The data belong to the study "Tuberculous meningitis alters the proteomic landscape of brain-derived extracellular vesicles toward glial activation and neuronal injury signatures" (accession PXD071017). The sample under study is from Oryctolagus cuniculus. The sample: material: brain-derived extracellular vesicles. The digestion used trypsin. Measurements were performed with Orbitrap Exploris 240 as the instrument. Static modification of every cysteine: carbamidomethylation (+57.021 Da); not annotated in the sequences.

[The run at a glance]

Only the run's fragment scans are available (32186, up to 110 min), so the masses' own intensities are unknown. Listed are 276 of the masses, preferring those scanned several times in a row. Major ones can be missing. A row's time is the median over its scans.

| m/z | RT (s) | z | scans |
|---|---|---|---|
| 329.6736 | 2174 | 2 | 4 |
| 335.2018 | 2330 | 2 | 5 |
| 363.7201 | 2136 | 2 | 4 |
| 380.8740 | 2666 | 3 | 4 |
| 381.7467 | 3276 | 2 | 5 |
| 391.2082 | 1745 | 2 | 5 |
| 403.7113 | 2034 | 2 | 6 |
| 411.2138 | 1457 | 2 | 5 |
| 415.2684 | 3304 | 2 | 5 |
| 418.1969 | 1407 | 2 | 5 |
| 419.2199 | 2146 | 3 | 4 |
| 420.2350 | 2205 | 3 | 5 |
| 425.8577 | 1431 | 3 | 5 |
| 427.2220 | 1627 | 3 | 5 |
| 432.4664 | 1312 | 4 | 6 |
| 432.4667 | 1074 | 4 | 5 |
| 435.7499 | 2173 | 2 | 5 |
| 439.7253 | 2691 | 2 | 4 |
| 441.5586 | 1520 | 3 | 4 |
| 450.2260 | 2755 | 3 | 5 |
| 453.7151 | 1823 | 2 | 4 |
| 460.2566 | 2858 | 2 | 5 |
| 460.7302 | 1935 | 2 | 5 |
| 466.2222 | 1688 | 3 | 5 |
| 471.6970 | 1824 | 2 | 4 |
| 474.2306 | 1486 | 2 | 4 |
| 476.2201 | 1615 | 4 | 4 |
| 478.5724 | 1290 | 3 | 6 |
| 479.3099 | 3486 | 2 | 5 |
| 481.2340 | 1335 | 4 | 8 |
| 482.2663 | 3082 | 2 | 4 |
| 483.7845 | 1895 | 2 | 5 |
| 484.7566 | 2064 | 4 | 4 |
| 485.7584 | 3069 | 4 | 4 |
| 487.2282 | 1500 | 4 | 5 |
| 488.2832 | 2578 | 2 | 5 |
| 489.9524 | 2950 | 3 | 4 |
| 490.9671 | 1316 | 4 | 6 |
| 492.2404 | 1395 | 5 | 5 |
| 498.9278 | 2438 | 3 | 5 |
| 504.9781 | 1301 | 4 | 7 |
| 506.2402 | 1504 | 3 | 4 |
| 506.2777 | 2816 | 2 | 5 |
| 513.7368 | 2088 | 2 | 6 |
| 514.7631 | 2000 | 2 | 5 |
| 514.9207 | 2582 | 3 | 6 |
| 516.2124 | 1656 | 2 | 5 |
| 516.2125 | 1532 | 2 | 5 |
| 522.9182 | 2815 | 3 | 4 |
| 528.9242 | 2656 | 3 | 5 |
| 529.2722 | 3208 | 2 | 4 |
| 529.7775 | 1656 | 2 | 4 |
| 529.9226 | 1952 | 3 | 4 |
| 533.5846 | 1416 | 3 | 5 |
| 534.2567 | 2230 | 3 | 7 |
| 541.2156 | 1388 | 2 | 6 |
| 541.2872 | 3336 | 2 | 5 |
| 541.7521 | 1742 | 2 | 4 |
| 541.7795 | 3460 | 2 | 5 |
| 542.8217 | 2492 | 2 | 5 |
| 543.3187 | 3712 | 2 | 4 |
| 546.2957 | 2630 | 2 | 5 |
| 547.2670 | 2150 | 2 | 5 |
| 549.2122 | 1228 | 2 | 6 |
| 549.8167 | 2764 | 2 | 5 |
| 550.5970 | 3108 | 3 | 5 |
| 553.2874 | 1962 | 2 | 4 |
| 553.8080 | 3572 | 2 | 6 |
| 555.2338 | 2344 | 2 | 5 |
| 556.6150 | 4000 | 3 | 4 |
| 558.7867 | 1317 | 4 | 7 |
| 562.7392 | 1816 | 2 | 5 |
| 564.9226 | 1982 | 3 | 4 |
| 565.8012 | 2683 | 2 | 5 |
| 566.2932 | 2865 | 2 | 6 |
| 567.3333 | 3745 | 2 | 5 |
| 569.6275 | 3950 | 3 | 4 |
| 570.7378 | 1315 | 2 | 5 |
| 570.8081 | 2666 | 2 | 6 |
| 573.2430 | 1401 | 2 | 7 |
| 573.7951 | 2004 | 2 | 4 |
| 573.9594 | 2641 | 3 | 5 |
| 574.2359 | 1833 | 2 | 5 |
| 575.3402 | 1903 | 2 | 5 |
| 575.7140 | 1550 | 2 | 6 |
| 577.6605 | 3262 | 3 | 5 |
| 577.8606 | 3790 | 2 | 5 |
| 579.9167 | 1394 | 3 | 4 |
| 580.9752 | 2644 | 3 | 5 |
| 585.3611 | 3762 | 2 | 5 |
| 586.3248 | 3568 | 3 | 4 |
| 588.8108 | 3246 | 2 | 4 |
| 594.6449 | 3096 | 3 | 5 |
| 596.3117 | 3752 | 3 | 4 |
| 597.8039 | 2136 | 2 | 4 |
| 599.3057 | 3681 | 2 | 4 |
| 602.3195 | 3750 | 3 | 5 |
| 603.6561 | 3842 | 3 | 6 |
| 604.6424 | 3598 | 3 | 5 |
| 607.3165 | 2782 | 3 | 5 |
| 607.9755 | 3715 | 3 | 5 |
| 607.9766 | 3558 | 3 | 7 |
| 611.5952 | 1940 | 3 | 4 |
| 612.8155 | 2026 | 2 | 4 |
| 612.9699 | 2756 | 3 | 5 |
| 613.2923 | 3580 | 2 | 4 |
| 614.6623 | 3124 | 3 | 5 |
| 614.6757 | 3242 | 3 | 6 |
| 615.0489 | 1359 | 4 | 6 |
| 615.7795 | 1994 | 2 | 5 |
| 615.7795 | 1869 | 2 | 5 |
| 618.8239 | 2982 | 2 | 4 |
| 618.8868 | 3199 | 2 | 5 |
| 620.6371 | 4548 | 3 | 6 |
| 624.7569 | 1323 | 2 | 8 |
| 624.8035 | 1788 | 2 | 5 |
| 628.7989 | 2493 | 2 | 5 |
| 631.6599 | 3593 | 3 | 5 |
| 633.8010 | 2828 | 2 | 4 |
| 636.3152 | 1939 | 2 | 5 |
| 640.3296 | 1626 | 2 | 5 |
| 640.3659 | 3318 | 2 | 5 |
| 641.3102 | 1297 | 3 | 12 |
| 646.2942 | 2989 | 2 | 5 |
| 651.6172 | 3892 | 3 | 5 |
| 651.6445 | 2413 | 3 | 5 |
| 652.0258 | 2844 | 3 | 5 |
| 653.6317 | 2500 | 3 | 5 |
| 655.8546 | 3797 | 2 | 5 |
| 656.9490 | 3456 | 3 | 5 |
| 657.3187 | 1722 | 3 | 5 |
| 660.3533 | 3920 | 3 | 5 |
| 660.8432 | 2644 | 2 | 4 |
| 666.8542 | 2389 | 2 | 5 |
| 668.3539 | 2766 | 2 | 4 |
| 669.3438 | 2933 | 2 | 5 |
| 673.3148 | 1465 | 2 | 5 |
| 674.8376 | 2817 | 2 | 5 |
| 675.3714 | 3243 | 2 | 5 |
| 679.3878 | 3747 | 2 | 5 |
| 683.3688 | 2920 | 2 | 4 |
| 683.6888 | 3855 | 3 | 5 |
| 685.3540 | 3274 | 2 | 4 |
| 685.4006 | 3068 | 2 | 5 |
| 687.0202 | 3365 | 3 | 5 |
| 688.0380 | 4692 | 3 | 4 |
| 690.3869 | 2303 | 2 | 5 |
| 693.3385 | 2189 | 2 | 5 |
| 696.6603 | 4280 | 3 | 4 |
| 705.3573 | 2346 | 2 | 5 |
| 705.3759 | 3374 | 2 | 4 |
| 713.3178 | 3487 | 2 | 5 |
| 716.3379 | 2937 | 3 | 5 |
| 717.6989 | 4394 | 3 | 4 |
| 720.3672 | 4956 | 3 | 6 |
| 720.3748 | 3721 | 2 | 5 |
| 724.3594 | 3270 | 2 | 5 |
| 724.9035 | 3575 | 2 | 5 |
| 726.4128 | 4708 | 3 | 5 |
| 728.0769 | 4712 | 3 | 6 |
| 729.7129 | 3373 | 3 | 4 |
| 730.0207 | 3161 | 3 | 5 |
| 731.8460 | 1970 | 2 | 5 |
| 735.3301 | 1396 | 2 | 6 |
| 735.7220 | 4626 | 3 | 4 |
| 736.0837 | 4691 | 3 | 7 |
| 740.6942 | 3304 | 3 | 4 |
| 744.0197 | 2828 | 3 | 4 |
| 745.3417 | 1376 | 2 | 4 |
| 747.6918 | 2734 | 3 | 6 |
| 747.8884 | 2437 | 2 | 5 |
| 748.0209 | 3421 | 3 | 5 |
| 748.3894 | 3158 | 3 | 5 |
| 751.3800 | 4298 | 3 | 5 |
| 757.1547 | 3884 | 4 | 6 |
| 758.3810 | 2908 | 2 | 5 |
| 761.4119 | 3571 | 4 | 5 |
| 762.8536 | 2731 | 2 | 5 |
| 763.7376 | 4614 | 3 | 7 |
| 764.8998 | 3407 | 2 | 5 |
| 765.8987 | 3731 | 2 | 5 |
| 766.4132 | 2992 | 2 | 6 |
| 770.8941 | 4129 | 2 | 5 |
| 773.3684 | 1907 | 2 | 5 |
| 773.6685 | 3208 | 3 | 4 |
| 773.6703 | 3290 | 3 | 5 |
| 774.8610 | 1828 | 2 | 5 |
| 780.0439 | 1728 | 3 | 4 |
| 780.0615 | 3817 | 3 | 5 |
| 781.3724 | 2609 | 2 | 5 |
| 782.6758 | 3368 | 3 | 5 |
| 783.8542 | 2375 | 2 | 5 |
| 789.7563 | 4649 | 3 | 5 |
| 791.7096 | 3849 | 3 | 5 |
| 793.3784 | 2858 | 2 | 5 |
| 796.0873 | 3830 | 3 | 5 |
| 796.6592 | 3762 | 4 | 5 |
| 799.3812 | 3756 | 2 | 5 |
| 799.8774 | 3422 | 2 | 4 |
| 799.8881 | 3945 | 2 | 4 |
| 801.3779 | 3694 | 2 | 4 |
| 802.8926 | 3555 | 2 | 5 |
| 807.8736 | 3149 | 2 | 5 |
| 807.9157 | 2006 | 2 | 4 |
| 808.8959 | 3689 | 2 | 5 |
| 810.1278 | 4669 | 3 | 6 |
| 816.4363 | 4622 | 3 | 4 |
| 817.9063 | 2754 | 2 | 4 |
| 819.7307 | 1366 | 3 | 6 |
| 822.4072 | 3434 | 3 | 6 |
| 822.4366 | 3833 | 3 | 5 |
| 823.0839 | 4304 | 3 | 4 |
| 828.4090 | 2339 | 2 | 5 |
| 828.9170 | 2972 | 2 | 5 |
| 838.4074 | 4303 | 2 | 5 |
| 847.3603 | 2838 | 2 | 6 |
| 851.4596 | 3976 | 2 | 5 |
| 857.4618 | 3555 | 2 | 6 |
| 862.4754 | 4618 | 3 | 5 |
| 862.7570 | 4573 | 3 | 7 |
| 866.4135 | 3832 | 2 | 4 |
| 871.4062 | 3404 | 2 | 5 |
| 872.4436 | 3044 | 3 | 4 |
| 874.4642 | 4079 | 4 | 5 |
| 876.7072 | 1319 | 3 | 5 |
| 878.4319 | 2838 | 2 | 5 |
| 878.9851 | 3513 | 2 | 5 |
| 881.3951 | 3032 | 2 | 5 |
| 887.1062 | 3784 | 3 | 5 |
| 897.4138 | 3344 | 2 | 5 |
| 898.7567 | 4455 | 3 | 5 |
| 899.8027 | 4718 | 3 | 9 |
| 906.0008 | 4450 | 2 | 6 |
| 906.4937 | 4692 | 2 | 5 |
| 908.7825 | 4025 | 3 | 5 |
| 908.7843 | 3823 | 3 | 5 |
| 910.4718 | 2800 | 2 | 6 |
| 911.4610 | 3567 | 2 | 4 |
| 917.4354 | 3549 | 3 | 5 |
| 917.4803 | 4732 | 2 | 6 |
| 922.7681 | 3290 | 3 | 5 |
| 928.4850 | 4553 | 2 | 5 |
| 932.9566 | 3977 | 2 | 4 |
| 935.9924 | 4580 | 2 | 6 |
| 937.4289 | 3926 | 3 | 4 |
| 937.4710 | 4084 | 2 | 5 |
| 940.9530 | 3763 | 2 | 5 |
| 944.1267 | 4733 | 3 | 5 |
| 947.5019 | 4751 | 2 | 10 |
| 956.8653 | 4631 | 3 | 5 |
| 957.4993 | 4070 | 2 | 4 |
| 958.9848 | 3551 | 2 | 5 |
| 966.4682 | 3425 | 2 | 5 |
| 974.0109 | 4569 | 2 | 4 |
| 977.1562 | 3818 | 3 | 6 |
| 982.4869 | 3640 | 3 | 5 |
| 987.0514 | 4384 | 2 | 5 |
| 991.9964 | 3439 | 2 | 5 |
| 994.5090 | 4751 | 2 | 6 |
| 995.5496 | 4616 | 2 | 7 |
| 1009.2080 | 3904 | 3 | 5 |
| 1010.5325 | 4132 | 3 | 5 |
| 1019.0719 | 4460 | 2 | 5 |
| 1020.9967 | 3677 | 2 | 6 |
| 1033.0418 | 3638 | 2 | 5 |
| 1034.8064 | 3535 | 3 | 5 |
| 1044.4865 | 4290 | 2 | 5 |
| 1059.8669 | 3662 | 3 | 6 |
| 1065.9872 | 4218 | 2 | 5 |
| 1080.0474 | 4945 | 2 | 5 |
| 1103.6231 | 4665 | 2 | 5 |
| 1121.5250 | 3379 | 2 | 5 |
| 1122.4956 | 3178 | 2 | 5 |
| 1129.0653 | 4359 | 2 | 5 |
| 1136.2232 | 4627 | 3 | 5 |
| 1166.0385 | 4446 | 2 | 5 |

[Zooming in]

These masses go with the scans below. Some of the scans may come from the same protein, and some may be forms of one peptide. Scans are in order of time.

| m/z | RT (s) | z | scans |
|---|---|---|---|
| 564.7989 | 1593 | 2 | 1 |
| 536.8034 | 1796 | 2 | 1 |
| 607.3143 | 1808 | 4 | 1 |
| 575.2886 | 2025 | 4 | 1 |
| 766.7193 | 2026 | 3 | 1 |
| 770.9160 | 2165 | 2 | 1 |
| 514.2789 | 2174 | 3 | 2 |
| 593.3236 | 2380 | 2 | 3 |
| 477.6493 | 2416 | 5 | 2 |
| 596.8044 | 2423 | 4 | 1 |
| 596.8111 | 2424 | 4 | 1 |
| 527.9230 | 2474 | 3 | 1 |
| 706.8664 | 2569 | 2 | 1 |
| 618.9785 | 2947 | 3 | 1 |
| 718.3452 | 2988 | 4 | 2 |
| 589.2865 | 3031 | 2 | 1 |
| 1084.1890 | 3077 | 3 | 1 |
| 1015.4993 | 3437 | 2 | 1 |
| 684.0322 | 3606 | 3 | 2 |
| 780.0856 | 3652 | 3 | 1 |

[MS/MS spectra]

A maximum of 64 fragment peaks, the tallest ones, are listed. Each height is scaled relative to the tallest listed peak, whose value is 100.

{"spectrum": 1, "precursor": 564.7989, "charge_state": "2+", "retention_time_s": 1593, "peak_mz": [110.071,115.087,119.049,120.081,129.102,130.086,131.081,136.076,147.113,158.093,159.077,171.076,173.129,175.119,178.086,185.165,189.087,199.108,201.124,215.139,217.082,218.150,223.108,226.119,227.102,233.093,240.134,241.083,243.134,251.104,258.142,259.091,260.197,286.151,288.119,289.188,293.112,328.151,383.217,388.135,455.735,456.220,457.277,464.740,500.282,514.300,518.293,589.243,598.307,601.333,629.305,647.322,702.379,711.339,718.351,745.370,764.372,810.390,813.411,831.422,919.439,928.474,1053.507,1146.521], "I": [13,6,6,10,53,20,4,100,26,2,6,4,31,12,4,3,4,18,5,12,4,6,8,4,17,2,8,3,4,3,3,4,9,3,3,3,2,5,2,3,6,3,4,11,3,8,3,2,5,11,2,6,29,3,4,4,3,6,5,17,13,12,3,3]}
Fragment annotation: 147.113 = y1 +K | 218.150 = y2 +A | 289.188 = y3 +A | 457.277 = y5 +PA | 514.300 = y6 +G | 601.333 = y7 +S | 702.379 = y8 +T | 831.422 = y9 +E | 928.474 = y10 +P | 464.740 = y10^2+ | 201.124 = b2 +SL | 129.102 = y1-H2O | 130.086 = y1-NH3 | 813.411 = y9-H2O | 455.735 = y10-H2O^2+ | 173.129 = a2 | 226.119 = int(GPA) | 240.134 = int(PAA) | 328.151 = int(PET)
Peptide call: SLPETSGPAAAK (confident)
Protein: Microtubule-associated protein (MAP2, A0A5F9CBQ4)

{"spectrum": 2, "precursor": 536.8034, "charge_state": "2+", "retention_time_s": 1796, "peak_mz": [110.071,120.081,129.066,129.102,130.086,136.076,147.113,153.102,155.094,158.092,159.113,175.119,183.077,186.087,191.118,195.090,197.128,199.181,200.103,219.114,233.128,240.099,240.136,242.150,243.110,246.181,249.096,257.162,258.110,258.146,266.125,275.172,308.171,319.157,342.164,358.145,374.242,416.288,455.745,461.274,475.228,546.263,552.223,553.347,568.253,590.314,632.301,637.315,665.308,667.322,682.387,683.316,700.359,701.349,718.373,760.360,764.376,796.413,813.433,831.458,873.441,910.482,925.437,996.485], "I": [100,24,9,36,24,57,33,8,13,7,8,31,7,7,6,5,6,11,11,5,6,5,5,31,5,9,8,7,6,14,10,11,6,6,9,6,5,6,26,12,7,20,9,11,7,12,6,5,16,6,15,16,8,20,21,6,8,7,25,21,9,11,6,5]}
Fragment annotation: 147.113 = y1 +K | 275.172 = y2 +Q | 374.242 = y3 +V | 461.274 = y4 +S | 590.314 = y5 +E | 718.373 = y6 +Q | 831.458 = y7 +I | 129.066 = b2 +GA | 242.150 = b3 +I | 129.102 = y1-H2O | 130.086 = y1-NH3 | 257.162 = y2-H2O | 258.146 = y2-NH3 | 700.359 = y6-H2O | 701.349 = y6-NH3
Peptide call: GAIIQESVQK (confident)
Protein: Microtubule-associated protein (MAP2, A0A5F9CBQ4)
Another precursor seems to contribute: YPMEHGIVK (2+), giving 246.181 = y2 | 416.288 = y4 | 553.347 = y5 | 682.387 = y6 | 813.433 = y7 | 910.482 = y8

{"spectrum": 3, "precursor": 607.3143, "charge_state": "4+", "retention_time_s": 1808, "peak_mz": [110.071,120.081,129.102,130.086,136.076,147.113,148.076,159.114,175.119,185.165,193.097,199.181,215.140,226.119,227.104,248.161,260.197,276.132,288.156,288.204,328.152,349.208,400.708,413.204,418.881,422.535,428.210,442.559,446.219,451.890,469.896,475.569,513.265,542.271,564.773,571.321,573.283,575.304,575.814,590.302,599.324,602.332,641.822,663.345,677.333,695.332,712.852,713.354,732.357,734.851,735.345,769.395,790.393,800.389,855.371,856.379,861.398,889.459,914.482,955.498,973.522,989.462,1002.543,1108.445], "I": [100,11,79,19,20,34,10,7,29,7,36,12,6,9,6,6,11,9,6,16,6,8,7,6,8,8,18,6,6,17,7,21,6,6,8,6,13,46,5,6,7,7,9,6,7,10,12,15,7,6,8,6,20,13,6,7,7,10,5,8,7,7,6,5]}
Fragment annotation: 147.113 = y1 +K | 248.161 = y2 +T | 349.208 = y3 +T | 575.304 = y5 +PE | 288.156 = y5^2+ | 790.393 = y7 +SQ | 889.459 = y8 +V | 1002.543 = y9 +L | 573.283 = b10^2+ | 641.822 = b11^2+ +H | 428.210 = b11^3+ | 677.333 = b12^2+ +A | 451.890 = b12^3+ | 712.852 = b13^2+ +A | 475.569 = b13^3+ | 769.395 = b14^2+ +L | 513.265 = b14^3+ | 129.102 = y1-H2O | 130.086 = y1-NH3 | 120.081 = b2-H2O^2+ | 564.773 = b10-NH3^2+ | 226.119 = int(QP) | 227.104 = int(PE) | 276.132 = int(FQ) | 328.152 = int(PET) | 110.071 = H immonium | 713.354 = b13^2+ 13C
Peptide call: KQSKPGEDFQHAALVSQPETTK (probable)
Protein: Microtubule-associated protein (MAP2, A0A5F9CBQ4)

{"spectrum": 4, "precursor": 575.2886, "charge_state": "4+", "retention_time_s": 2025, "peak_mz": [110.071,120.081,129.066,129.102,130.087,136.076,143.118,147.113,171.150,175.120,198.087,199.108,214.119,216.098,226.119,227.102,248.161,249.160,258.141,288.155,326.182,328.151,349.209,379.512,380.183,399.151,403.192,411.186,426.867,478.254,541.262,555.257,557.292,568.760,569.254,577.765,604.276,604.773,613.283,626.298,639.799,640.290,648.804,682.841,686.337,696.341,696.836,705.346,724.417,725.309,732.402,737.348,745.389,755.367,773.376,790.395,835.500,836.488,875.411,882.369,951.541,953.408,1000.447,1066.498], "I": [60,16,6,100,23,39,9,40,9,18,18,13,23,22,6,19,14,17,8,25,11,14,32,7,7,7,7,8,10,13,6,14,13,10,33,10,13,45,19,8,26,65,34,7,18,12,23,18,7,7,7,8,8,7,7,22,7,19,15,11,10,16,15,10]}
Relative to scan 3, the neutral mass is about 128.10 Da lighter. The peaks in common include scan 3's y1, y2, y3, y5^2+ and y7. Moved by the same mass, divided by the ion's charge: that scan's b11^2+ to 577.765 (b10^2+ here), b12^2+ to 613.283 (b11^2+ here), b13^2+ to 648.804 (b12^2+ here), b14^2+ to 705.346 (b13^2+ here).
Fragment annotation: 147.113 = y1 +K | 248.161 = y2 +T | 349.209 = y3 +T | 478.254 = y4 +E | 288.155 = y5^2+ +P | 790.395 = y7 +SQ | 216.098 = b2 +QS | 577.765 = b10^2+ | 613.283 = b11^2+ +A | 648.804 = b12^2+ +A | 705.346 = b13^2+ +L | 129.102 = y1-H2O | 130.087 = y1-NH3 | 557.292 = y5-H2O | 686.337 = y6-NH3 | 773.376 = y7-NH3 | 198.087 = b2-H2O | 326.182 = b3-H2O | 725.309 = b7-NH3 | 1000.447 = b9-NH3 | 568.760 = b10-H2O^2+ | 569.254 = b10-NH3^2+ | 604.276 = b11-H2O^2+ | 604.773 = b11-NH3^2+ | 639.799 = b12-H2O^2+ | 640.290 = b12-NH3^2+ | 696.341 = b13-H2O^2+ | 696.836 = b13-NH3^2+ | 199.108 = int(PE-CO) | 226.119 = int(QP) | 227.102 = int(PE) | 328.151 = int(PET) | 399.151 = int(PGED) | 110.071 = H immonium | 120.081 = F immonium
Peptide call: QSKPGEDFQHAALVSQPETTK (confident)
Protein: Microtubule-associated protein (MAP2, A0A5F9CBQ4)

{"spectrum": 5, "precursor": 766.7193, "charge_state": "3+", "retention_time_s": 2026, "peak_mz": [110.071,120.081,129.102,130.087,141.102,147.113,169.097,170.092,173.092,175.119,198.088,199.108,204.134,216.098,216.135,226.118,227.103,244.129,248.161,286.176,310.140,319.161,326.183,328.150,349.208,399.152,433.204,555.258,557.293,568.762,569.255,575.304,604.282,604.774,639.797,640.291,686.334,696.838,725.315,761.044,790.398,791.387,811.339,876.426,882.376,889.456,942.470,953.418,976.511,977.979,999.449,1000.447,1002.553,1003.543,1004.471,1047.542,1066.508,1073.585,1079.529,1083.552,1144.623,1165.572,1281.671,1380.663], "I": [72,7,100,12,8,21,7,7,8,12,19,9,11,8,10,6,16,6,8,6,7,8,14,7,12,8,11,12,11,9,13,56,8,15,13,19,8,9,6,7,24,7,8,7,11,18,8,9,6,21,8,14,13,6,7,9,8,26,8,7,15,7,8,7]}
The same neutral mass as scan 4, in a different charge state and at about the same time. Shared peaks include scan 4's b2, y1, y2, y3 and y7.
Fragment annotation: 147.113 = y1 +K | 248.161 = y2 +T | 349.208 = y3 +T | 575.304 = y5 +PE | 790.398 = y7 +SQ | 889.456 = y8 +V | 1002.553 = y9 +L | 1073.585 = y10 +A | 1144.623 = y11 +A | 1281.671 = y12 +H | 977.979 = y18^2+ | 216.098 = b2 +QS | 129.102 = y1-H2O | 130.087 = y1-NH3 | 557.293 = y5-H2O | 686.334 = y6-NH3 | 198.088 = b2-H2O | 326.183 = b3-H2O | 725.315 = b7-NH3 | 999.449 = b9-H2O | 1000.447 = b9-NH3 | 568.762 = b10-H2O^2+ | 569.255 = b10-NH3^2+ | 604.282 = b11-H2O^2+ | 604.774 = b11-NH3^2+ | 639.797 = b12-H2O^2+ | 640.291 = b12-NH3^2+ | 696.838 = b13-NH3^2+ | 761.044 = p-NH3^3+ | 199.108 = int(PE-CO) | 216.135 = int(SK) | 226.118 = int(QP) | 227.103 = int(PE) | 310.140 = int(PET-H2O) | 328.150 = int(PET) | 399.152 = int(PGED) | 110.071 = H immonium | 120.081 = F immonium
Peptide call: QSKPGEDFQHAALVSQPETTK (confident)
Protein: Microtubule-associated protein (MAP2, A0A5F9CBQ4)

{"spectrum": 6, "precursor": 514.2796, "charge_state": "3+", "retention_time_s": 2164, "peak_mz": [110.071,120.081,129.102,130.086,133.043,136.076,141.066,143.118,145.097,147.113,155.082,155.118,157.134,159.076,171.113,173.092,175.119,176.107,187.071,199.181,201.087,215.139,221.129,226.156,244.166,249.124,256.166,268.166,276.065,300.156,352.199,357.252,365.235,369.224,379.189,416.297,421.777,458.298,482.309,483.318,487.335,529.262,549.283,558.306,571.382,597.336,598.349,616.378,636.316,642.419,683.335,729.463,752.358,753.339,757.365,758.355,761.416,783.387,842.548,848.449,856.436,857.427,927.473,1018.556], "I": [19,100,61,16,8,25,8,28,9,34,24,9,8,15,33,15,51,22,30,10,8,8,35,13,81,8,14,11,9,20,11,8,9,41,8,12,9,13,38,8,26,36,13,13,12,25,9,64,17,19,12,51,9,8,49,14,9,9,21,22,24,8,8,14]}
Fragment annotation: 147.113 = y1 +K | 244.166 = y2 +P | 357.252 = y3 +L | 458.298 = y4 +T | 571.382 = y5 +I | 642.419 = y6 +A | 529.262 = b5 | 683.335 = b7 +PG | 129.102 = y1-H2O | 130.086 = y1-NH3 | 226.156 = y2-H2O | 752.358 = b8-H2O | 753.339 = b8-NH3
Peptide call: KEAEAPGSEAITLPK (confident)
Protein: Microtubule-associated protein (MAP2, A0A5F9CBQ4)
Another precursor seems to contribute: GELLEAIKR (2+), giving 175.119 = y1 | 187.071 = b2 | 300.156 = b3 | 416.297 = y3 | 487.335 = y4 | 616.378 = y5 | 729.463 = y6 | 842.548 = y7

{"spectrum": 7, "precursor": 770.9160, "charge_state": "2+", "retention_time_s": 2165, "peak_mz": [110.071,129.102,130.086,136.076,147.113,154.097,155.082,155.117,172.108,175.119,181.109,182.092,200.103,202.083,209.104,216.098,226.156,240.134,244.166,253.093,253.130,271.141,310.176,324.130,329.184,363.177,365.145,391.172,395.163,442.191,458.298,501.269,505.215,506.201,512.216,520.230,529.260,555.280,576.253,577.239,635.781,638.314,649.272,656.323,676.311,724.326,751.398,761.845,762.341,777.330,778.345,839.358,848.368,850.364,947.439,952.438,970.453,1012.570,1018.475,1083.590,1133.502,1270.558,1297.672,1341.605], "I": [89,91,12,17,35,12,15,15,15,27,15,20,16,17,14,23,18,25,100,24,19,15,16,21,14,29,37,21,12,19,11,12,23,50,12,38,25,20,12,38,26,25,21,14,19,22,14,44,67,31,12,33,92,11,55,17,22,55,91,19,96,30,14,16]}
Same neutral mass as scan 6, in a different charge state and at about the same time. The peaks in common include that scan's b5, y1, y2 and y4.
Fragment annotation: 147.113 = y1 +K | 244.166 = y2 +P | 458.298 = y4 +TL | 1012.570 = y10 | 1083.590 = y11 +A | 329.184 = b3 +KEA | 529.260 = b5 +EA | 970.453 = b10 | 1297.672 = b13 +ITL | 129.102 = y1-H2O | 130.086 = y1-NH3 | 226.156 = y2-H2O | 240.134 = b2-H2O | 952.438 = b10-H2O | 501.269 = a5
Peptide call: KEAEAPGSEAITLPK (confident)
Protein: Microtubule-associated protein (MAP2, A0A5F9CBQ4)

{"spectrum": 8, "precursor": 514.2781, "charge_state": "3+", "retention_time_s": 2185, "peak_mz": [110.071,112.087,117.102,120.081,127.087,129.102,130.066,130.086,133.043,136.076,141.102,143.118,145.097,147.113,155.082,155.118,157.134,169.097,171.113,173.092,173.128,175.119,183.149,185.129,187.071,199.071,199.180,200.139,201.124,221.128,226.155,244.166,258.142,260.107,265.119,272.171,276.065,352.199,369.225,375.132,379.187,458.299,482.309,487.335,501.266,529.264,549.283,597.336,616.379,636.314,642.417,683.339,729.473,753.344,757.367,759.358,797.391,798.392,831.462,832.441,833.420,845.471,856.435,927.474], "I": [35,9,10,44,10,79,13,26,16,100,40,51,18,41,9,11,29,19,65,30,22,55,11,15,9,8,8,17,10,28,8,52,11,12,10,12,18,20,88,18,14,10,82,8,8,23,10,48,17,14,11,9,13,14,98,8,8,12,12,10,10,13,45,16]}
Same precursor as scan 6 and at about the same time. Shared peaks include that scan's b5, b7, y1, y2, y4 and y6.
Fragment annotation: 147.113 = y1 +K | 244.166 = y2 +P | 458.299 = y4 +TL | 642.417 = y6 +AI | 258.142 = b2 +KE | 529.264 = b5 +AEA | 683.339 = b7 +PG | 129.102 = y1-H2O | 130.086 = y1-NH3 | 226.155 = y2-H2O | 753.344 = b8-NH3 | 501.266 = a5
Peptide call: KEAEAPGSEAITLPK (probable)
Protein: Microtubule-associated protein (MAP2, A0A5F9CBQ4)

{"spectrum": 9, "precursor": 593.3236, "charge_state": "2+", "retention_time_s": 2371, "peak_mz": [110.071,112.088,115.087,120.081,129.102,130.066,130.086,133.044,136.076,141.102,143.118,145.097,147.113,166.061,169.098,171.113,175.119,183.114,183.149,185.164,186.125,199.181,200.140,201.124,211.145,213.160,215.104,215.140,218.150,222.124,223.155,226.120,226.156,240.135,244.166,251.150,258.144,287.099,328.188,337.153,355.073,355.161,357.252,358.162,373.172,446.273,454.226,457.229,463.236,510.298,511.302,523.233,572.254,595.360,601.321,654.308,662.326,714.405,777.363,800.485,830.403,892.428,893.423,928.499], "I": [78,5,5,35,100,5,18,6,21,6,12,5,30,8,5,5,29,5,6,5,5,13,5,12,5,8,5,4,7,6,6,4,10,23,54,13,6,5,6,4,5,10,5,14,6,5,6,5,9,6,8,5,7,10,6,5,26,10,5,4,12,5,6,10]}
Fragment annotation: 147.113 = y1 +K | 244.166 = y2 +P | 357.252 = y3 +I | 601.321 = y5 +ED | 714.405 = y6 +L | 928.499 = y8 +DV | 258.144 = b2 +EK | 373.172 = b3 +D | 129.102 = y1-H2O | 130.086 = y1-NH3 | 226.156 = y2-H2O | 240.135 = b2-H2O | 355.161 = b3-H2O | 454.226 = b4-H2O | 328.188 = int(DVL) | 358.162 = int(LED) | 457.229 = int(DVLE)
Peptide call: EKDVLEDIPK (confident)
Protein: Microtubule-associated protein (MAP2, A0A5F9CBQ4)

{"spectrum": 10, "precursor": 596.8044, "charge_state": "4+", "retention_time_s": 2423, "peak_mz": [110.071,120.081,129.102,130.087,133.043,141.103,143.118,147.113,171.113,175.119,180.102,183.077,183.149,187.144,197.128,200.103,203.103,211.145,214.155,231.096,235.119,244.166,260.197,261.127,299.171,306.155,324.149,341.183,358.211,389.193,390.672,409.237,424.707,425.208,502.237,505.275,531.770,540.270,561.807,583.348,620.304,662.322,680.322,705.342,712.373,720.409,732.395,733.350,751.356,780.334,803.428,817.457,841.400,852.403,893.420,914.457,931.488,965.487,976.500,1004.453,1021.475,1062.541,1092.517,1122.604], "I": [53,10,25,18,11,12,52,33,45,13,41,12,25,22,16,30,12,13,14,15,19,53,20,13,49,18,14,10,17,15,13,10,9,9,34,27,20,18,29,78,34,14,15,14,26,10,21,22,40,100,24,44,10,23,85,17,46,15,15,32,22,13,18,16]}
Fragment annotation: 147.113 = y1 +K | 260.197 = y2 +L | 583.348 = y5 +PPE | 720.409 = y6 +H | 817.457 = y7 +P | 409.237 = y7^2+ | 1122.604 = y10 +PAH | 561.807 = y10^2+ | 712.373 = y13^2+ +TEA | 306.155 = b3 +APH | 680.322 = b6 +WTS | 751.356 = b7 +A | 424.707 = b8^2+ +P | 1062.541 = b10 +LT | 531.770 = b10^2+ | 129.102 = y1-H2O | 130.087 = y1-NH3 | 733.350 = b7-H2O | 141.103 = a2 | 540.270 = int(PAHPH) | 110.071 = H immonium | 425.208 = b8^2+ 13C
Peptide call: APHWTSAPLTEAPAHPHPPELK (probable)
Protein: Microtubule-associated protein (MAP2, A0A5F9CBQ4)
Another precursor seems to contribute: VAQLCDFNPK (2+), giving 171.113 = b2 | 244.166 = y2 | 299.171 = b3 | 358.211 = y3 | 505.275 = y4 | 620.304 = y5 | 780.334 = y6 | 893.420 = y7 | 1021.475 = y8 | 1092.517 = y9

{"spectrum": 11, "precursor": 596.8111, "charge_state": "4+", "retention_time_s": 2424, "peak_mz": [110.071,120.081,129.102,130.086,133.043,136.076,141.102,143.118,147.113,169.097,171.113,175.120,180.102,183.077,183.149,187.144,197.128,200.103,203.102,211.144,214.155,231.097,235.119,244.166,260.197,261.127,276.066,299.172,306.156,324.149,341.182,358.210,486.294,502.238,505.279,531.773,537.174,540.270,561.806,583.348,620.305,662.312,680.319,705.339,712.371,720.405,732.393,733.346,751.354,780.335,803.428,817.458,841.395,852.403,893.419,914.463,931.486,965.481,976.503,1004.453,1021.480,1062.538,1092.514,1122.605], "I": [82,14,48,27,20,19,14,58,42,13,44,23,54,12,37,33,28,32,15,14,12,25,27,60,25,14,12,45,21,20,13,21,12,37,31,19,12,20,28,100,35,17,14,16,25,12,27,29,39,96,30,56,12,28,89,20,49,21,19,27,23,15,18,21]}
Same precursor as scan 10 and at about the same time. The peaks in common include scan 10's y1, y2, y5, y6, y7, y10, y10^2+ and y13^2+.
Fragment annotation: 147.113 = y1 +K | 260.197 = y2 +L | 486.294 = y4 +PE | 583.348 = y5 +P | 720.405 = y6 +H | 817.458 = y7 +P | 1122.605 = y10 +PAH | 561.806 = y10^2+ | 712.371 = y13^2+ +TEA | 169.097 = b2 +AP | 306.156 = b3 +H | 680.319 = b6 +WTS | 751.354 = b7 +A | 1062.538 = b10 +PLT | 531.773 = b10^2+ | 129.102 = y1-H2O | 130.086 = y1-NH3 | 733.346 = b7-H2O | 141.102 = a2 | 540.270 = int(PAHPH) | 110.071 = H immonium
Peptide call: APHWTSAPLTEAPAHPHPPELK (confident)
Protein: Microtubule-associated protein (MAP2, A0A5F9CBQ4)
Another precursor seems to contribute: VAQLCDFNPK (2+), giving 171.113 = b2 | 244.166 = y2 | 299.172 = b3 | 358.210 = y3 | 505.279 = y4 | 620.305 = y5 | 780.335 = y6 | 893.419 = y7 | 1021.480 = y8 | 1092.514 = y9

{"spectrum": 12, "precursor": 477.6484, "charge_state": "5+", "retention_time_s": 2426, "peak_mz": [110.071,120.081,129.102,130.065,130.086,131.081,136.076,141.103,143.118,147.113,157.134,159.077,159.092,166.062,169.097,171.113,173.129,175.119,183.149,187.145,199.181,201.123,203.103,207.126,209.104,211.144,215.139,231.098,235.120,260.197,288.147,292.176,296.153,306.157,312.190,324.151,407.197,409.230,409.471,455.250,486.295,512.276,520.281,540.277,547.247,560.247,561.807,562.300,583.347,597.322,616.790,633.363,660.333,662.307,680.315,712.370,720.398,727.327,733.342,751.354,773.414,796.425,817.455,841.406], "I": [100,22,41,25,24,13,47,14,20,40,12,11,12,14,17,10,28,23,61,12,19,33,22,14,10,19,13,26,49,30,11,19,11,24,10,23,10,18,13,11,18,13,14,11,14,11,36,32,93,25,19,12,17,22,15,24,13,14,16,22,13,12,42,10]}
Same neutral mass as scan 11, in a different charge state and at about the same time. Recurring here: that scan's y1, y2, y4, y5, y6, y7, y10^2+ and y13^2+.
Fragment annotation: 147.113 = y1 +K | 260.197 = y2 +L | 486.295 = y4 +PE | 583.347 = y5 +P | 292.176 = y5^2+ | 720.398 = y6 +H | 817.455 = y7 +P | 409.230 = y7^2+ | 561.807 = y10^2+ +PAH | 597.322 = y11^2+ +A | 712.370 = y13^2+ +TE | 169.097 = b2 +AP | 306.157 = b3 +H | 680.315 = b6 +WTS | 751.354 = b7 +A | 129.102 = y1-H2O | 130.086 = y1-NH3 | 288.147 = b3-H2O | 662.307 = b6-H2O | 733.342 = b7-H2O | 141.103 = a2 | 131.081 = int(SA-CO) | 159.077 = int(SA) | 183.149 = int(PL-CO) | 187.145 = int(LT-CO) | 203.103 = int(TE-CO) | 207.126 = int(PH-CO) | 209.104 = int(AH) | 211.144 = int(PL) | 215.139 = int(LT) | 231.098 = int(TE) | 235.120 = int(PH) | 312.190 = int(PLT) | 110.071 = H immonium | 159.092 = W immonium
Peptide call: APHWTSAPLTEAPAHPHPPELK (confident)
Protein: Microtubule-associated protein (MAP2, A0A5F9CBQ4)

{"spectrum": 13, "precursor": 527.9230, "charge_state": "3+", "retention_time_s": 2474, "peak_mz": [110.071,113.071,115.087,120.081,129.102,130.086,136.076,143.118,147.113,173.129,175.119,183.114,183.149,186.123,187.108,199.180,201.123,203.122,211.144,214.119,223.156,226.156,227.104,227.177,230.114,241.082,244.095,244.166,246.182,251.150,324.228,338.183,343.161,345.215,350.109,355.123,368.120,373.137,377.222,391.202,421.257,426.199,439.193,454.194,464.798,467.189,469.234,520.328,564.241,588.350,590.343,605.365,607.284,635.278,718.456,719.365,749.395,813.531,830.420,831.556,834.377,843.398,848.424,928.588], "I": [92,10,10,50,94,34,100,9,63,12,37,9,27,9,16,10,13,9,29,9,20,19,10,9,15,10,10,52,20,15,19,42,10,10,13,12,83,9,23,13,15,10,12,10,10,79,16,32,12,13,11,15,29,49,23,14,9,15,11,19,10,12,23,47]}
Fragment annotation: 147.113 = y1 +K | 246.182 = y2 +V | 377.222 = y3 +M | 848.424 = y7 | 368.120 = b3 +DDH | 467.189 = b4 +V | 564.241 = b5 +P | 635.278 = b6 +A | 129.102 = y1-H2O | 130.086 = y1-NH3 | 350.109 = b3-H2O | 439.193 = a4 | 607.284 = a6 | 343.161 = int(ENV) | 355.123 = int(EEN-H2O) | 373.137 = int(EEN) | 110.071 = H immonium
Peptide call: DDHVPAVEENVMVK (confident)
Protein: Microtubule-associated protein (MAP2, A0A5F9CBQ4)
Another precursor seems to contribute: KPLIIFTPK (2+), giving 226.156 = b2 | 244.166 = y2 | 345.215 = y3 | 605.365 = y5 | 718.456 = y6 | 928.588 = y8

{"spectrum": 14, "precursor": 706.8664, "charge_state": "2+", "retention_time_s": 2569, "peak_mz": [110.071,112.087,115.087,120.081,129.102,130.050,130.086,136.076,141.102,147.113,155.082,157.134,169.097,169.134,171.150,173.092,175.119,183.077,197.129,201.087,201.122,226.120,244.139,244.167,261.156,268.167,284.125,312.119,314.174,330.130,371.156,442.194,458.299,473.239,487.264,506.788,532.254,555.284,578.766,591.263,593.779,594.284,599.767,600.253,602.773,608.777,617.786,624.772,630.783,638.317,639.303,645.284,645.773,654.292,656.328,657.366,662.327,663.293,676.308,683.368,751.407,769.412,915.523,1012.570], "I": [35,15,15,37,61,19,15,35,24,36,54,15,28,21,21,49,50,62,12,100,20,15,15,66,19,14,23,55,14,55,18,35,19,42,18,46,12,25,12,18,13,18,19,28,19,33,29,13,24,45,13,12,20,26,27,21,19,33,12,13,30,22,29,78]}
Relative to scan 8, the neutral mass is about 128.09 Da lighter. The peaks in common include scan 8's y1, y2 and y4.
Fragment annotation: 147.113 = y1 +K | 244.167 = y2 +P | 458.299 = y4 +TL | 915.523 = y9 | 1012.570 = y10 +P | 506.788 = y10^2+ | 201.087 = b2 +EA | 330.130 = b3 +E | 129.102 = y1-H2O | 130.086 = y1-NH3 | 183.077 = b2-H2O | 312.119 = b3-H2O | 173.092 = a2 | 226.120 = int(APG) | 314.174 = int(EAI) | 371.156 = int(PGSE) | 442.194 = int(PGSEA)
Peptide call: EAEAPGSEAITLPK (confident)
Protein: Microtubule-associated protein (MAP2, A0A5F9CBQ4)

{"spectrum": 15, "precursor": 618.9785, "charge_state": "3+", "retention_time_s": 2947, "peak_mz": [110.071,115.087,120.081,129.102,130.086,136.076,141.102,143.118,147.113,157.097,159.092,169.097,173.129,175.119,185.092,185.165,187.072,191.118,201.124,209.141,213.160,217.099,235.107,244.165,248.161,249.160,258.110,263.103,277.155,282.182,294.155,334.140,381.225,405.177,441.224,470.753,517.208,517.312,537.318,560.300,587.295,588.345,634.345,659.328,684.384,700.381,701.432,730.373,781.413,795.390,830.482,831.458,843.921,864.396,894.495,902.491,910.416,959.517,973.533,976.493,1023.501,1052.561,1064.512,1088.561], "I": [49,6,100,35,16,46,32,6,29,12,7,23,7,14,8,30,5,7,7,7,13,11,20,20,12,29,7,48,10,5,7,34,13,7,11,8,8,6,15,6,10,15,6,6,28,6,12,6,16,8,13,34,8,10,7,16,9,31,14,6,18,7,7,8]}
Fragment annotation: 147.113 = y1 +K | 248.161 = y2 +T | 864.396 = y8 | 1064.512 = y10 +TV | 795.390 = y15^2+ | 843.921 = y16^2+ +P | 169.097 = b2 +AP | 129.102 = y1-H2O | 130.086 = y1-NH3 | 294.155 = y5-H2O^2+ | 973.533 = b10-H2O | 141.102 = a2 | 282.182 = int(PAL) | 110.071 = H immonium | 120.081 = F immonium
Peptide call: APPALFGHTVGDSLEDTK (probable)
Protein: Microtubule-associated protein (MAP2, A0A5F9CBQ4)
Another precursor seems to contribute: YLEEIATQIR (2+), giving 175.119 = y1 | 277.155 = b2 | 517.312 = y4 | 588.345 = y5 | 701.432 = y6 | 959.517 = y8

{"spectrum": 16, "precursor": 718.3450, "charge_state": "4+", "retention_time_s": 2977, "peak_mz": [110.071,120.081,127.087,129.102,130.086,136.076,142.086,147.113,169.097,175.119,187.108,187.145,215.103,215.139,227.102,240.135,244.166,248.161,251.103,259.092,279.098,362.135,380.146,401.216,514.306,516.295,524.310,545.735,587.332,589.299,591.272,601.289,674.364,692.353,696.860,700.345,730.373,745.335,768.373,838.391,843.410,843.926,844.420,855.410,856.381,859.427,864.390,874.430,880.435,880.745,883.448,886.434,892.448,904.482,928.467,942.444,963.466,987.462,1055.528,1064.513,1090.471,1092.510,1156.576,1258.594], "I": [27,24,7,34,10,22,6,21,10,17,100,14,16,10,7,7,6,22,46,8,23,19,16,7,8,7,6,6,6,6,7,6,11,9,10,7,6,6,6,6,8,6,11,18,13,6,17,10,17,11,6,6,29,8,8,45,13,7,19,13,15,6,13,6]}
Compared with scan 15, the neutral mass is about 1015.44 Da heavier. Shared peaks include scan 15's y1, y2, y8, y10 and y16^2+.
Fragment annotation: 147.113 = y1 +K | 248.161 = y2 +T | 692.353 = y6 | 864.390 = y8 +GD | 963.466 = y9 +V | 1064.513 = y10 +T | 601.289 = y11^2+ +H | 1258.594 = y12 +G | 843.926 = y16^2+ | 892.448 = y17^2+ +P | 843.410 = y24^3+ | 215.103 = b2 +DV | 129.102 = y1-H2O | 130.086 = y1-NH3 | 883.448 = y17-H2O^2+ | 187.108 = a2 | 110.071 = H immonium | 120.081 = F immonium | 844.420 = y16^2+ 13C
Peptide call: DVQGTEEEKAPPALFGHTVGDSLEDTK (probable)
Protein: Microtubule-associated protein (MAP2, A0A5F9CBQ4)
Another precursor seems to contribute: DYTLSSEDYTLK (2+), giving 279.098 = b2 | 380.146 = b3 | 524.310 = y4 | 855.410 = y7 | 942.444 = y8 | 1055.528 = y9 | 1156.576 = y10

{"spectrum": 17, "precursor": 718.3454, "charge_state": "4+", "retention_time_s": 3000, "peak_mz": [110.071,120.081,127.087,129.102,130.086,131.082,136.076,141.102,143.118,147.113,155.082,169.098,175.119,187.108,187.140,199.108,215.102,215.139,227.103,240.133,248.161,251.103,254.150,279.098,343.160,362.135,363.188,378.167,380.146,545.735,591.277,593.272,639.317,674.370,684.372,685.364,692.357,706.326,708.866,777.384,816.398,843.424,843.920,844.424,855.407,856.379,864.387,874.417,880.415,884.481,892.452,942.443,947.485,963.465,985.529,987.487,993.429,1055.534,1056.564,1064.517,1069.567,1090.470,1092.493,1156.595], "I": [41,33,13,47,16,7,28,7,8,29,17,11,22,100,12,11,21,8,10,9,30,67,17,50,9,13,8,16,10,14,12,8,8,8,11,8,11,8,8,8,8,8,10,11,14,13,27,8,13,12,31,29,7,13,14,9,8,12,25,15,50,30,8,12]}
Same precursor as scan 16 and at about the same time. Recurring here: that scan's y2, y6, y8, y9, y10, y16^2+, y17^2+ and y24^3+.
Fragment annotation: 147.113 = y1 +K | 248.161 = y2 +T | 363.188 = y3 +D | 692.357 = y6 +SLE | 864.387 = y8 +GD | 963.465 = y9 +V | 1064.517 = y10 +T | 843.920 = y16^2+ | 892.452 = y17^2+ +P | 843.424 = y24^3+ | 215.102 = b2 +DV | 343.160 = b3 +Q | 129.102 = y1-H2O | 130.086 = y1-NH3 | 187.108 = a2 | 110.071 = H immonium | 120.081 = F immonium | 844.424 = y16^2+ 13C
Peptide call: DVQGTEEEKAPPALFGHTVGDSLEDTK (probable)
Protein: Microtubule-associated protein (MAP2, A0A5F9CBQ4)

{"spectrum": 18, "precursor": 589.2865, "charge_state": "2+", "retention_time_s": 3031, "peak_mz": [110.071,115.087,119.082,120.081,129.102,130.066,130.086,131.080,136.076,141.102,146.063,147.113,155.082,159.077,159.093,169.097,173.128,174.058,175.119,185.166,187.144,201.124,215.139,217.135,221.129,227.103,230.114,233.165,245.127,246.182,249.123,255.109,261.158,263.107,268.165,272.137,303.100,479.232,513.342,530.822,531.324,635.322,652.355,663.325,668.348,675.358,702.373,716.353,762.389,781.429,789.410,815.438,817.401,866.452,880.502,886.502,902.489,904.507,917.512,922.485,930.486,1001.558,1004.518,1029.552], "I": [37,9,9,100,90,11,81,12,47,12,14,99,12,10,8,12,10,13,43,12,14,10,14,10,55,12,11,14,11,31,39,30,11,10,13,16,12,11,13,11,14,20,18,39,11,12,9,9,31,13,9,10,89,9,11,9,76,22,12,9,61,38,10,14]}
Fragment annotation: 175.119 = y1 +R | 675.358 = y5 | 762.389 = y6 +S | 1004.518 = y8 +EL | 174.058 = b1 +[Acetyl]-M | 303.100 = b2 +E | 146.063 = a1 | 110.071 = H immonium | 136.076 = Y immonium
Peptide call: [Acetyl]-MELSSHYLR (probable)
Protein: BolA family member 2 (BOLA2B, G1STB1)
Another precursor seems to contribute: DRPFFPGLVK (2+), giving 147.113 = y1 | 246.182 = y2 | 272.137 = b2 | 513.342 = y5 | 663.325 = b5 | 817.401 = b7 | 930.486 = b8 | 1029.552 = b9

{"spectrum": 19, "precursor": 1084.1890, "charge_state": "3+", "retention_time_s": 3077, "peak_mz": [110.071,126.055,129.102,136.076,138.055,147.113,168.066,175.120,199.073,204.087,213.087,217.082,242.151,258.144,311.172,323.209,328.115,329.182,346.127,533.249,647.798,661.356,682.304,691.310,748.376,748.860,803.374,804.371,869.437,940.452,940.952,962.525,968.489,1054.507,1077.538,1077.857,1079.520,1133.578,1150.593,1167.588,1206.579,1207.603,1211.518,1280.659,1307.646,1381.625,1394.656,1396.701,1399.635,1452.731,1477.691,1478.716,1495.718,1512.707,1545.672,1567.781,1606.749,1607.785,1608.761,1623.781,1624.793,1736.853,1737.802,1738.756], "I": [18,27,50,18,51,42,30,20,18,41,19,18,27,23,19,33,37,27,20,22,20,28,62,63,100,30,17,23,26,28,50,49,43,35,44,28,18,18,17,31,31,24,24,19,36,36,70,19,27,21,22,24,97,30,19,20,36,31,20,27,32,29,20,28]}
Fragment annotation: 147.113 = y1 +K | 533.249 = y4 +EEQ | 661.356 = y5 +K | 748.376 = y6 +S | 962.525 = y8 +TL | 1077.538 = y9 +D | 1206.579 = y10 +E | 1307.646 = y11 +T | 1394.656 = y12 +S | 1495.718 = y13 +T | 1623.781 = y14 +Q | 1736.853 = y15 +I | 968.489 = y26^3+ | 217.082 = b2 +ES | 346.127 = b3 +E | 1399.635 = b13 | 1512.707 = b14 +I | 129.102 = y1-H2O | 258.144 = y2-NH3 | 1477.691 = y13-H2O | 1606.749 = y14-NH3 | 803.374 = y14-H2O^2+ | 199.073 = b2-H2O | 328.115 = b3-H2O | 647.798 = b12-H2O^2+ | 1381.625 = b13-H2O | 691.310 = b13-H2O^2+ | 1607.785 = b15-H2O | 1608.761 = b15-NH3 | 1478.716 = b27-H2O^2+ | 1077.857 = p-NH3^3+ | 1624.793 = p^2+ | 242.151 = int(IQ) | 323.209 = int(PPK)
Peptide call: ESEPPKLGDEETSIIQTSTEDTLSKEEQK selected as M+2 (confident)
Protein: Microtubule-associated protein (MAP2, A0A5F9CBQ4)

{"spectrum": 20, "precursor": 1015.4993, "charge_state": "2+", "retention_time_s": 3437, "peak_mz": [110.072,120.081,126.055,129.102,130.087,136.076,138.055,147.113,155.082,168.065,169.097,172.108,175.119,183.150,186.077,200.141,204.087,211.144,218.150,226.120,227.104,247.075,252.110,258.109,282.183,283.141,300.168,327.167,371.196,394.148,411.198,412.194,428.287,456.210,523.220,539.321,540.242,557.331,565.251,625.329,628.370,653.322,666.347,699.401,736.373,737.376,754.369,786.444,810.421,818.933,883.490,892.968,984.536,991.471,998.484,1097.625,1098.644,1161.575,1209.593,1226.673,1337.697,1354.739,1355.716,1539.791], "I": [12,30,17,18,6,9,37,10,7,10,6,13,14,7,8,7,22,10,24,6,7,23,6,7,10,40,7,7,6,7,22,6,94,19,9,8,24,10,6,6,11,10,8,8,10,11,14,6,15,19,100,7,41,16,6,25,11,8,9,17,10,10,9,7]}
Fragment annotation: 147.113 = y1 +K | 218.150 = y2 +A | 428.287 = y4 +PL | 557.331 = y5 +E | 628.370 = y6 +A | 699.401 = y7 +A | 786.444 = y8 +S | 883.490 = y9 +P | 984.536 = y10 +T | 1097.625 = y11 +L | 1226.673 = y12 +E | 1354.739 = y13 +Q | 1539.791 = y15 +GQ | 818.933 = y16^2+ +P | 247.075 = b2 +MD | 394.148 = b3 +F | 129.102 = y1-H2O | 130.087 = y1-NH3 | 200.141 = y2-H2O | 539.321 = y5-H2O | 1337.697 = y13-NH3 | 810.421 = y16-NH3^2+ | 155.082 = int(PG) | 183.150 = int(PL-CO) | 211.144 = int(PL) | 227.104 = int(EP) | 258.109 = int(QE) | 282.183 = int(PLA) | 283.141 = int(PGQ) | 327.167 = int(PSAA) | 371.196 = int(QEL) | 411.198 = int(PGQQ) | 456.210 = int(PSAAE) | 540.242 = int(PGQQE) | 120.081 = F immonium
Peptide call: MDFPGQQELTPSAAEPLAK (confident)
Protein: Microtubule-associated protein (MAP2, A0A5F9CBQ4)

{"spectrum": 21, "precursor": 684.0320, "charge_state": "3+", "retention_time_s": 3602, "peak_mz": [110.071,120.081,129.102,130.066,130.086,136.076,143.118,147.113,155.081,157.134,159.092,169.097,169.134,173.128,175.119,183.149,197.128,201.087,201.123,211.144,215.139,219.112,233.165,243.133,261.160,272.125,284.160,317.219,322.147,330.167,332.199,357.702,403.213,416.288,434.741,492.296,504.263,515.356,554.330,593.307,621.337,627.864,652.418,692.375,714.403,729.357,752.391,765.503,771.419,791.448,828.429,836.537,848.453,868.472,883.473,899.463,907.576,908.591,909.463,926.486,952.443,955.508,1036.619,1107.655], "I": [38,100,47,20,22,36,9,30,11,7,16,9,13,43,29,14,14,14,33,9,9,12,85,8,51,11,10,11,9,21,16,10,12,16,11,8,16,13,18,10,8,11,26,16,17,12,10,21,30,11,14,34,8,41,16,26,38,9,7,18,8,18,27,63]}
Fragment annotation: 175.119 = y1 +R | 403.213 = y3 +PM | 504.263 = y4 +T | 714.403 = y6 +PL | 357.702 = y6^2+ | 771.419 = y7 +G | 868.472 = y8 +P | 434.741 = y8^2+ | 955.508 = y9 +S | 729.357 = b6 | 828.429 = b7 +V | 899.463 = b8 +A | 159.092 = W immonium
Peptide call: KDEWGLVAPVSPGPLTPMR (confident)
Protein: Microtubule-associated protein (MAP2, A0A5F9CBQ4)

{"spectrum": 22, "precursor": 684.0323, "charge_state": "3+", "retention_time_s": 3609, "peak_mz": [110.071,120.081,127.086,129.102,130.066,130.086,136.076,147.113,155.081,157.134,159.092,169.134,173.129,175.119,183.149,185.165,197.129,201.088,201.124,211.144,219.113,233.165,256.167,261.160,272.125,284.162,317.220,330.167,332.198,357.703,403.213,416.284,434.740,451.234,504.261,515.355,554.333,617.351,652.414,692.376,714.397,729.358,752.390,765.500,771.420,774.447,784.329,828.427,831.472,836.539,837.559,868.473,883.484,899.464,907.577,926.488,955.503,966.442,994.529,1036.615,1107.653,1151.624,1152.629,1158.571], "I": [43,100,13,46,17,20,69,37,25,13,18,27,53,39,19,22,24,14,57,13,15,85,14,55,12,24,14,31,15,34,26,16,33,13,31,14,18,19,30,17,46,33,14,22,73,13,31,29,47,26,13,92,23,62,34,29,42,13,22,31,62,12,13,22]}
The same precursor as scan 21 and at about the same time. The peaks in common include scan 21's y3, y4, y6, y6^2+, y7, y8, y8^2+ and y9.
Fragment annotation: 175.119 = y1 +R | 403.213 = y3 +PM | 504.261 = y4 +T | 617.351 = y5 +L | 714.397 = y6 +P | 357.703 = y6^2+ | 771.420 = y7 +G | 868.473 = y8 +P | 434.740 = y8^2+ | 955.503 = y9 +S | 1151.624 = y11 +PV | 729.358 = b6 | 828.427 = b7 +V | 899.464 = b8 +A | 284.162 = int(PVS) | 159.092 = W immonium | 1152.629 = y11 13C
Peptide call: KDEWGLVAPVSPGPLTPMR (confident)
Protein: Microtubule-associated protein (MAP2, A0A5F9CBQ4)
Another precursor seems to contribute: HEALMSDLSAYGSSIQALR (3+), giving 451.234 = b4 | 774.447 = y7 | 784.329 = b7 | 831.472 = y8 | 994.529 = y9

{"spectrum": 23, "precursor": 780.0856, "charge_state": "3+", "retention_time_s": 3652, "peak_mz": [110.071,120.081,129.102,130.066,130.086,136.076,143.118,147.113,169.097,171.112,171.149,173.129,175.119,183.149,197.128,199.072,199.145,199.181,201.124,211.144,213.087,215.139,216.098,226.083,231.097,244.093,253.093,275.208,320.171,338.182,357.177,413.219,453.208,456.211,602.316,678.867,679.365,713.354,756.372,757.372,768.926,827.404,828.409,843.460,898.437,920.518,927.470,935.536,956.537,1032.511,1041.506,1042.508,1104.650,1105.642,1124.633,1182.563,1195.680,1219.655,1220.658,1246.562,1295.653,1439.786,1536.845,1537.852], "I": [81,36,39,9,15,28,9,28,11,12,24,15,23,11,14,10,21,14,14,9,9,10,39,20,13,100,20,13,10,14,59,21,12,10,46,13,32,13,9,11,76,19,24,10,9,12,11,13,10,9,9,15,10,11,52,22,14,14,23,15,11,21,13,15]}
Fragment annotation: 147.113 = y1 +K | 275.208 = y2 +K | 602.316 = y5 +PDD | 843.460 = y7 +LQ | 956.537 = y8 +L | 1124.633 = y10 +PA | 1195.680 = y11 +A | 1439.786 = y13 +PF | 1536.845 = y14 +P | 768.926 = y14^2+ | 244.093 = b2 +NE | 357.177 = b3 +I | 129.102 = y1-H2O | 130.086 = y1-NH3 | 713.354 = y6-NH3 | 226.083 = b2-H2O | 216.098 = a2 | 169.097 = int(AP) | 197.128 = int(IT-H2O) | 213.087 = int(PD) | 215.139 = int(IT) | 231.097 = int(TE) | 413.219 = int(PPFA) | 456.211 = int(PDDK) | 120.081 = F immonium | 1537.852 = y14 13C
Peptide call: NEIITETPPFAPALLQPDDKK selected as M+1 (confident)
Protein: Microtubule-associated protein (MAP2, A0A5F9CBQ4)

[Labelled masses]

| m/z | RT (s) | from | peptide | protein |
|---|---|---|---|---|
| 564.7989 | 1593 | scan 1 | SLPETSGPAAAK | MAP2 |
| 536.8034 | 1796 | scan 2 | GAIIQESVQK | MAP2 |
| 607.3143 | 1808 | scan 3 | KQSKPGEDFQHAALVSQPETTK | MAP2 |
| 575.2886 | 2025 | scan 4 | QSKPGEDFQHAALVSQPETTK | MAP2 |
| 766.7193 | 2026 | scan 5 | QSKPGEDFQHAALVSQPETTK | MAP2 |
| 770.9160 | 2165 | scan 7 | KEAEAPGSEAITLPK | MAP2 |
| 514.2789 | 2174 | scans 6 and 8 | KEAEAPGSEAITLPK | MAP2 |
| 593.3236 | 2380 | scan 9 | EKDVLEDIPK | MAP2 |
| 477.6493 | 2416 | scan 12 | APHWTSAPLTEAPAHPHPPELK | MAP2 |
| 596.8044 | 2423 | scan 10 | APHWTSAPLTEAPAHPHPPELK | MAP2 |
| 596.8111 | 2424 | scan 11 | APHWTSAPLTEAPAHPHPPELK | MAP2 |
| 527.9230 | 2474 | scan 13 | DDHVPAVEENVMVK | MAP2 |
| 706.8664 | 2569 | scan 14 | EAEAPGSEAITLPK | MAP2 |
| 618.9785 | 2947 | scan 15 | APPALFGHTVGDSLEDTK | MAP2 |
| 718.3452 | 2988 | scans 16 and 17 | DVQGTEEEKAPPALFGHTVGDSLEDTK | MAP2 |
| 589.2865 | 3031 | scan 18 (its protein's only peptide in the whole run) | [Acetyl]-MELSSHYLR | BOLA2B (rests on one peptide) |
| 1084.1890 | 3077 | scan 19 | ESEPPKLGDEETSIIQTSTEDTLSKEEQK selected as M+2 | MAP2 |
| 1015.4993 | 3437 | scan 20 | MDFPGQQELTPSAAEPLAK | MAP2 |
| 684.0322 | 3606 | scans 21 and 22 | KDEWGLVAPVSPGPLTPMR | MAP2 |
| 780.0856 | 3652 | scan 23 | NEIITETPPFAPALLQPDDKK selected as M+1 | MAP2 |

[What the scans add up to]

- Scans 1, 2, 3, 4, 5, 6, 7, 8, 9, 10, 11, 12, 13, 14, 15, 16, 17, 19, 20, 21, 22 and 23: 15 peptides of Microtubule-associated protein (MAP2, A0A5F9CBQ4). These scans cover residues 11-32, 159-177, 184-205, 212-238, 275-303, 331-363, 378-406, 413-422 and 458-486 of its 1921 residues.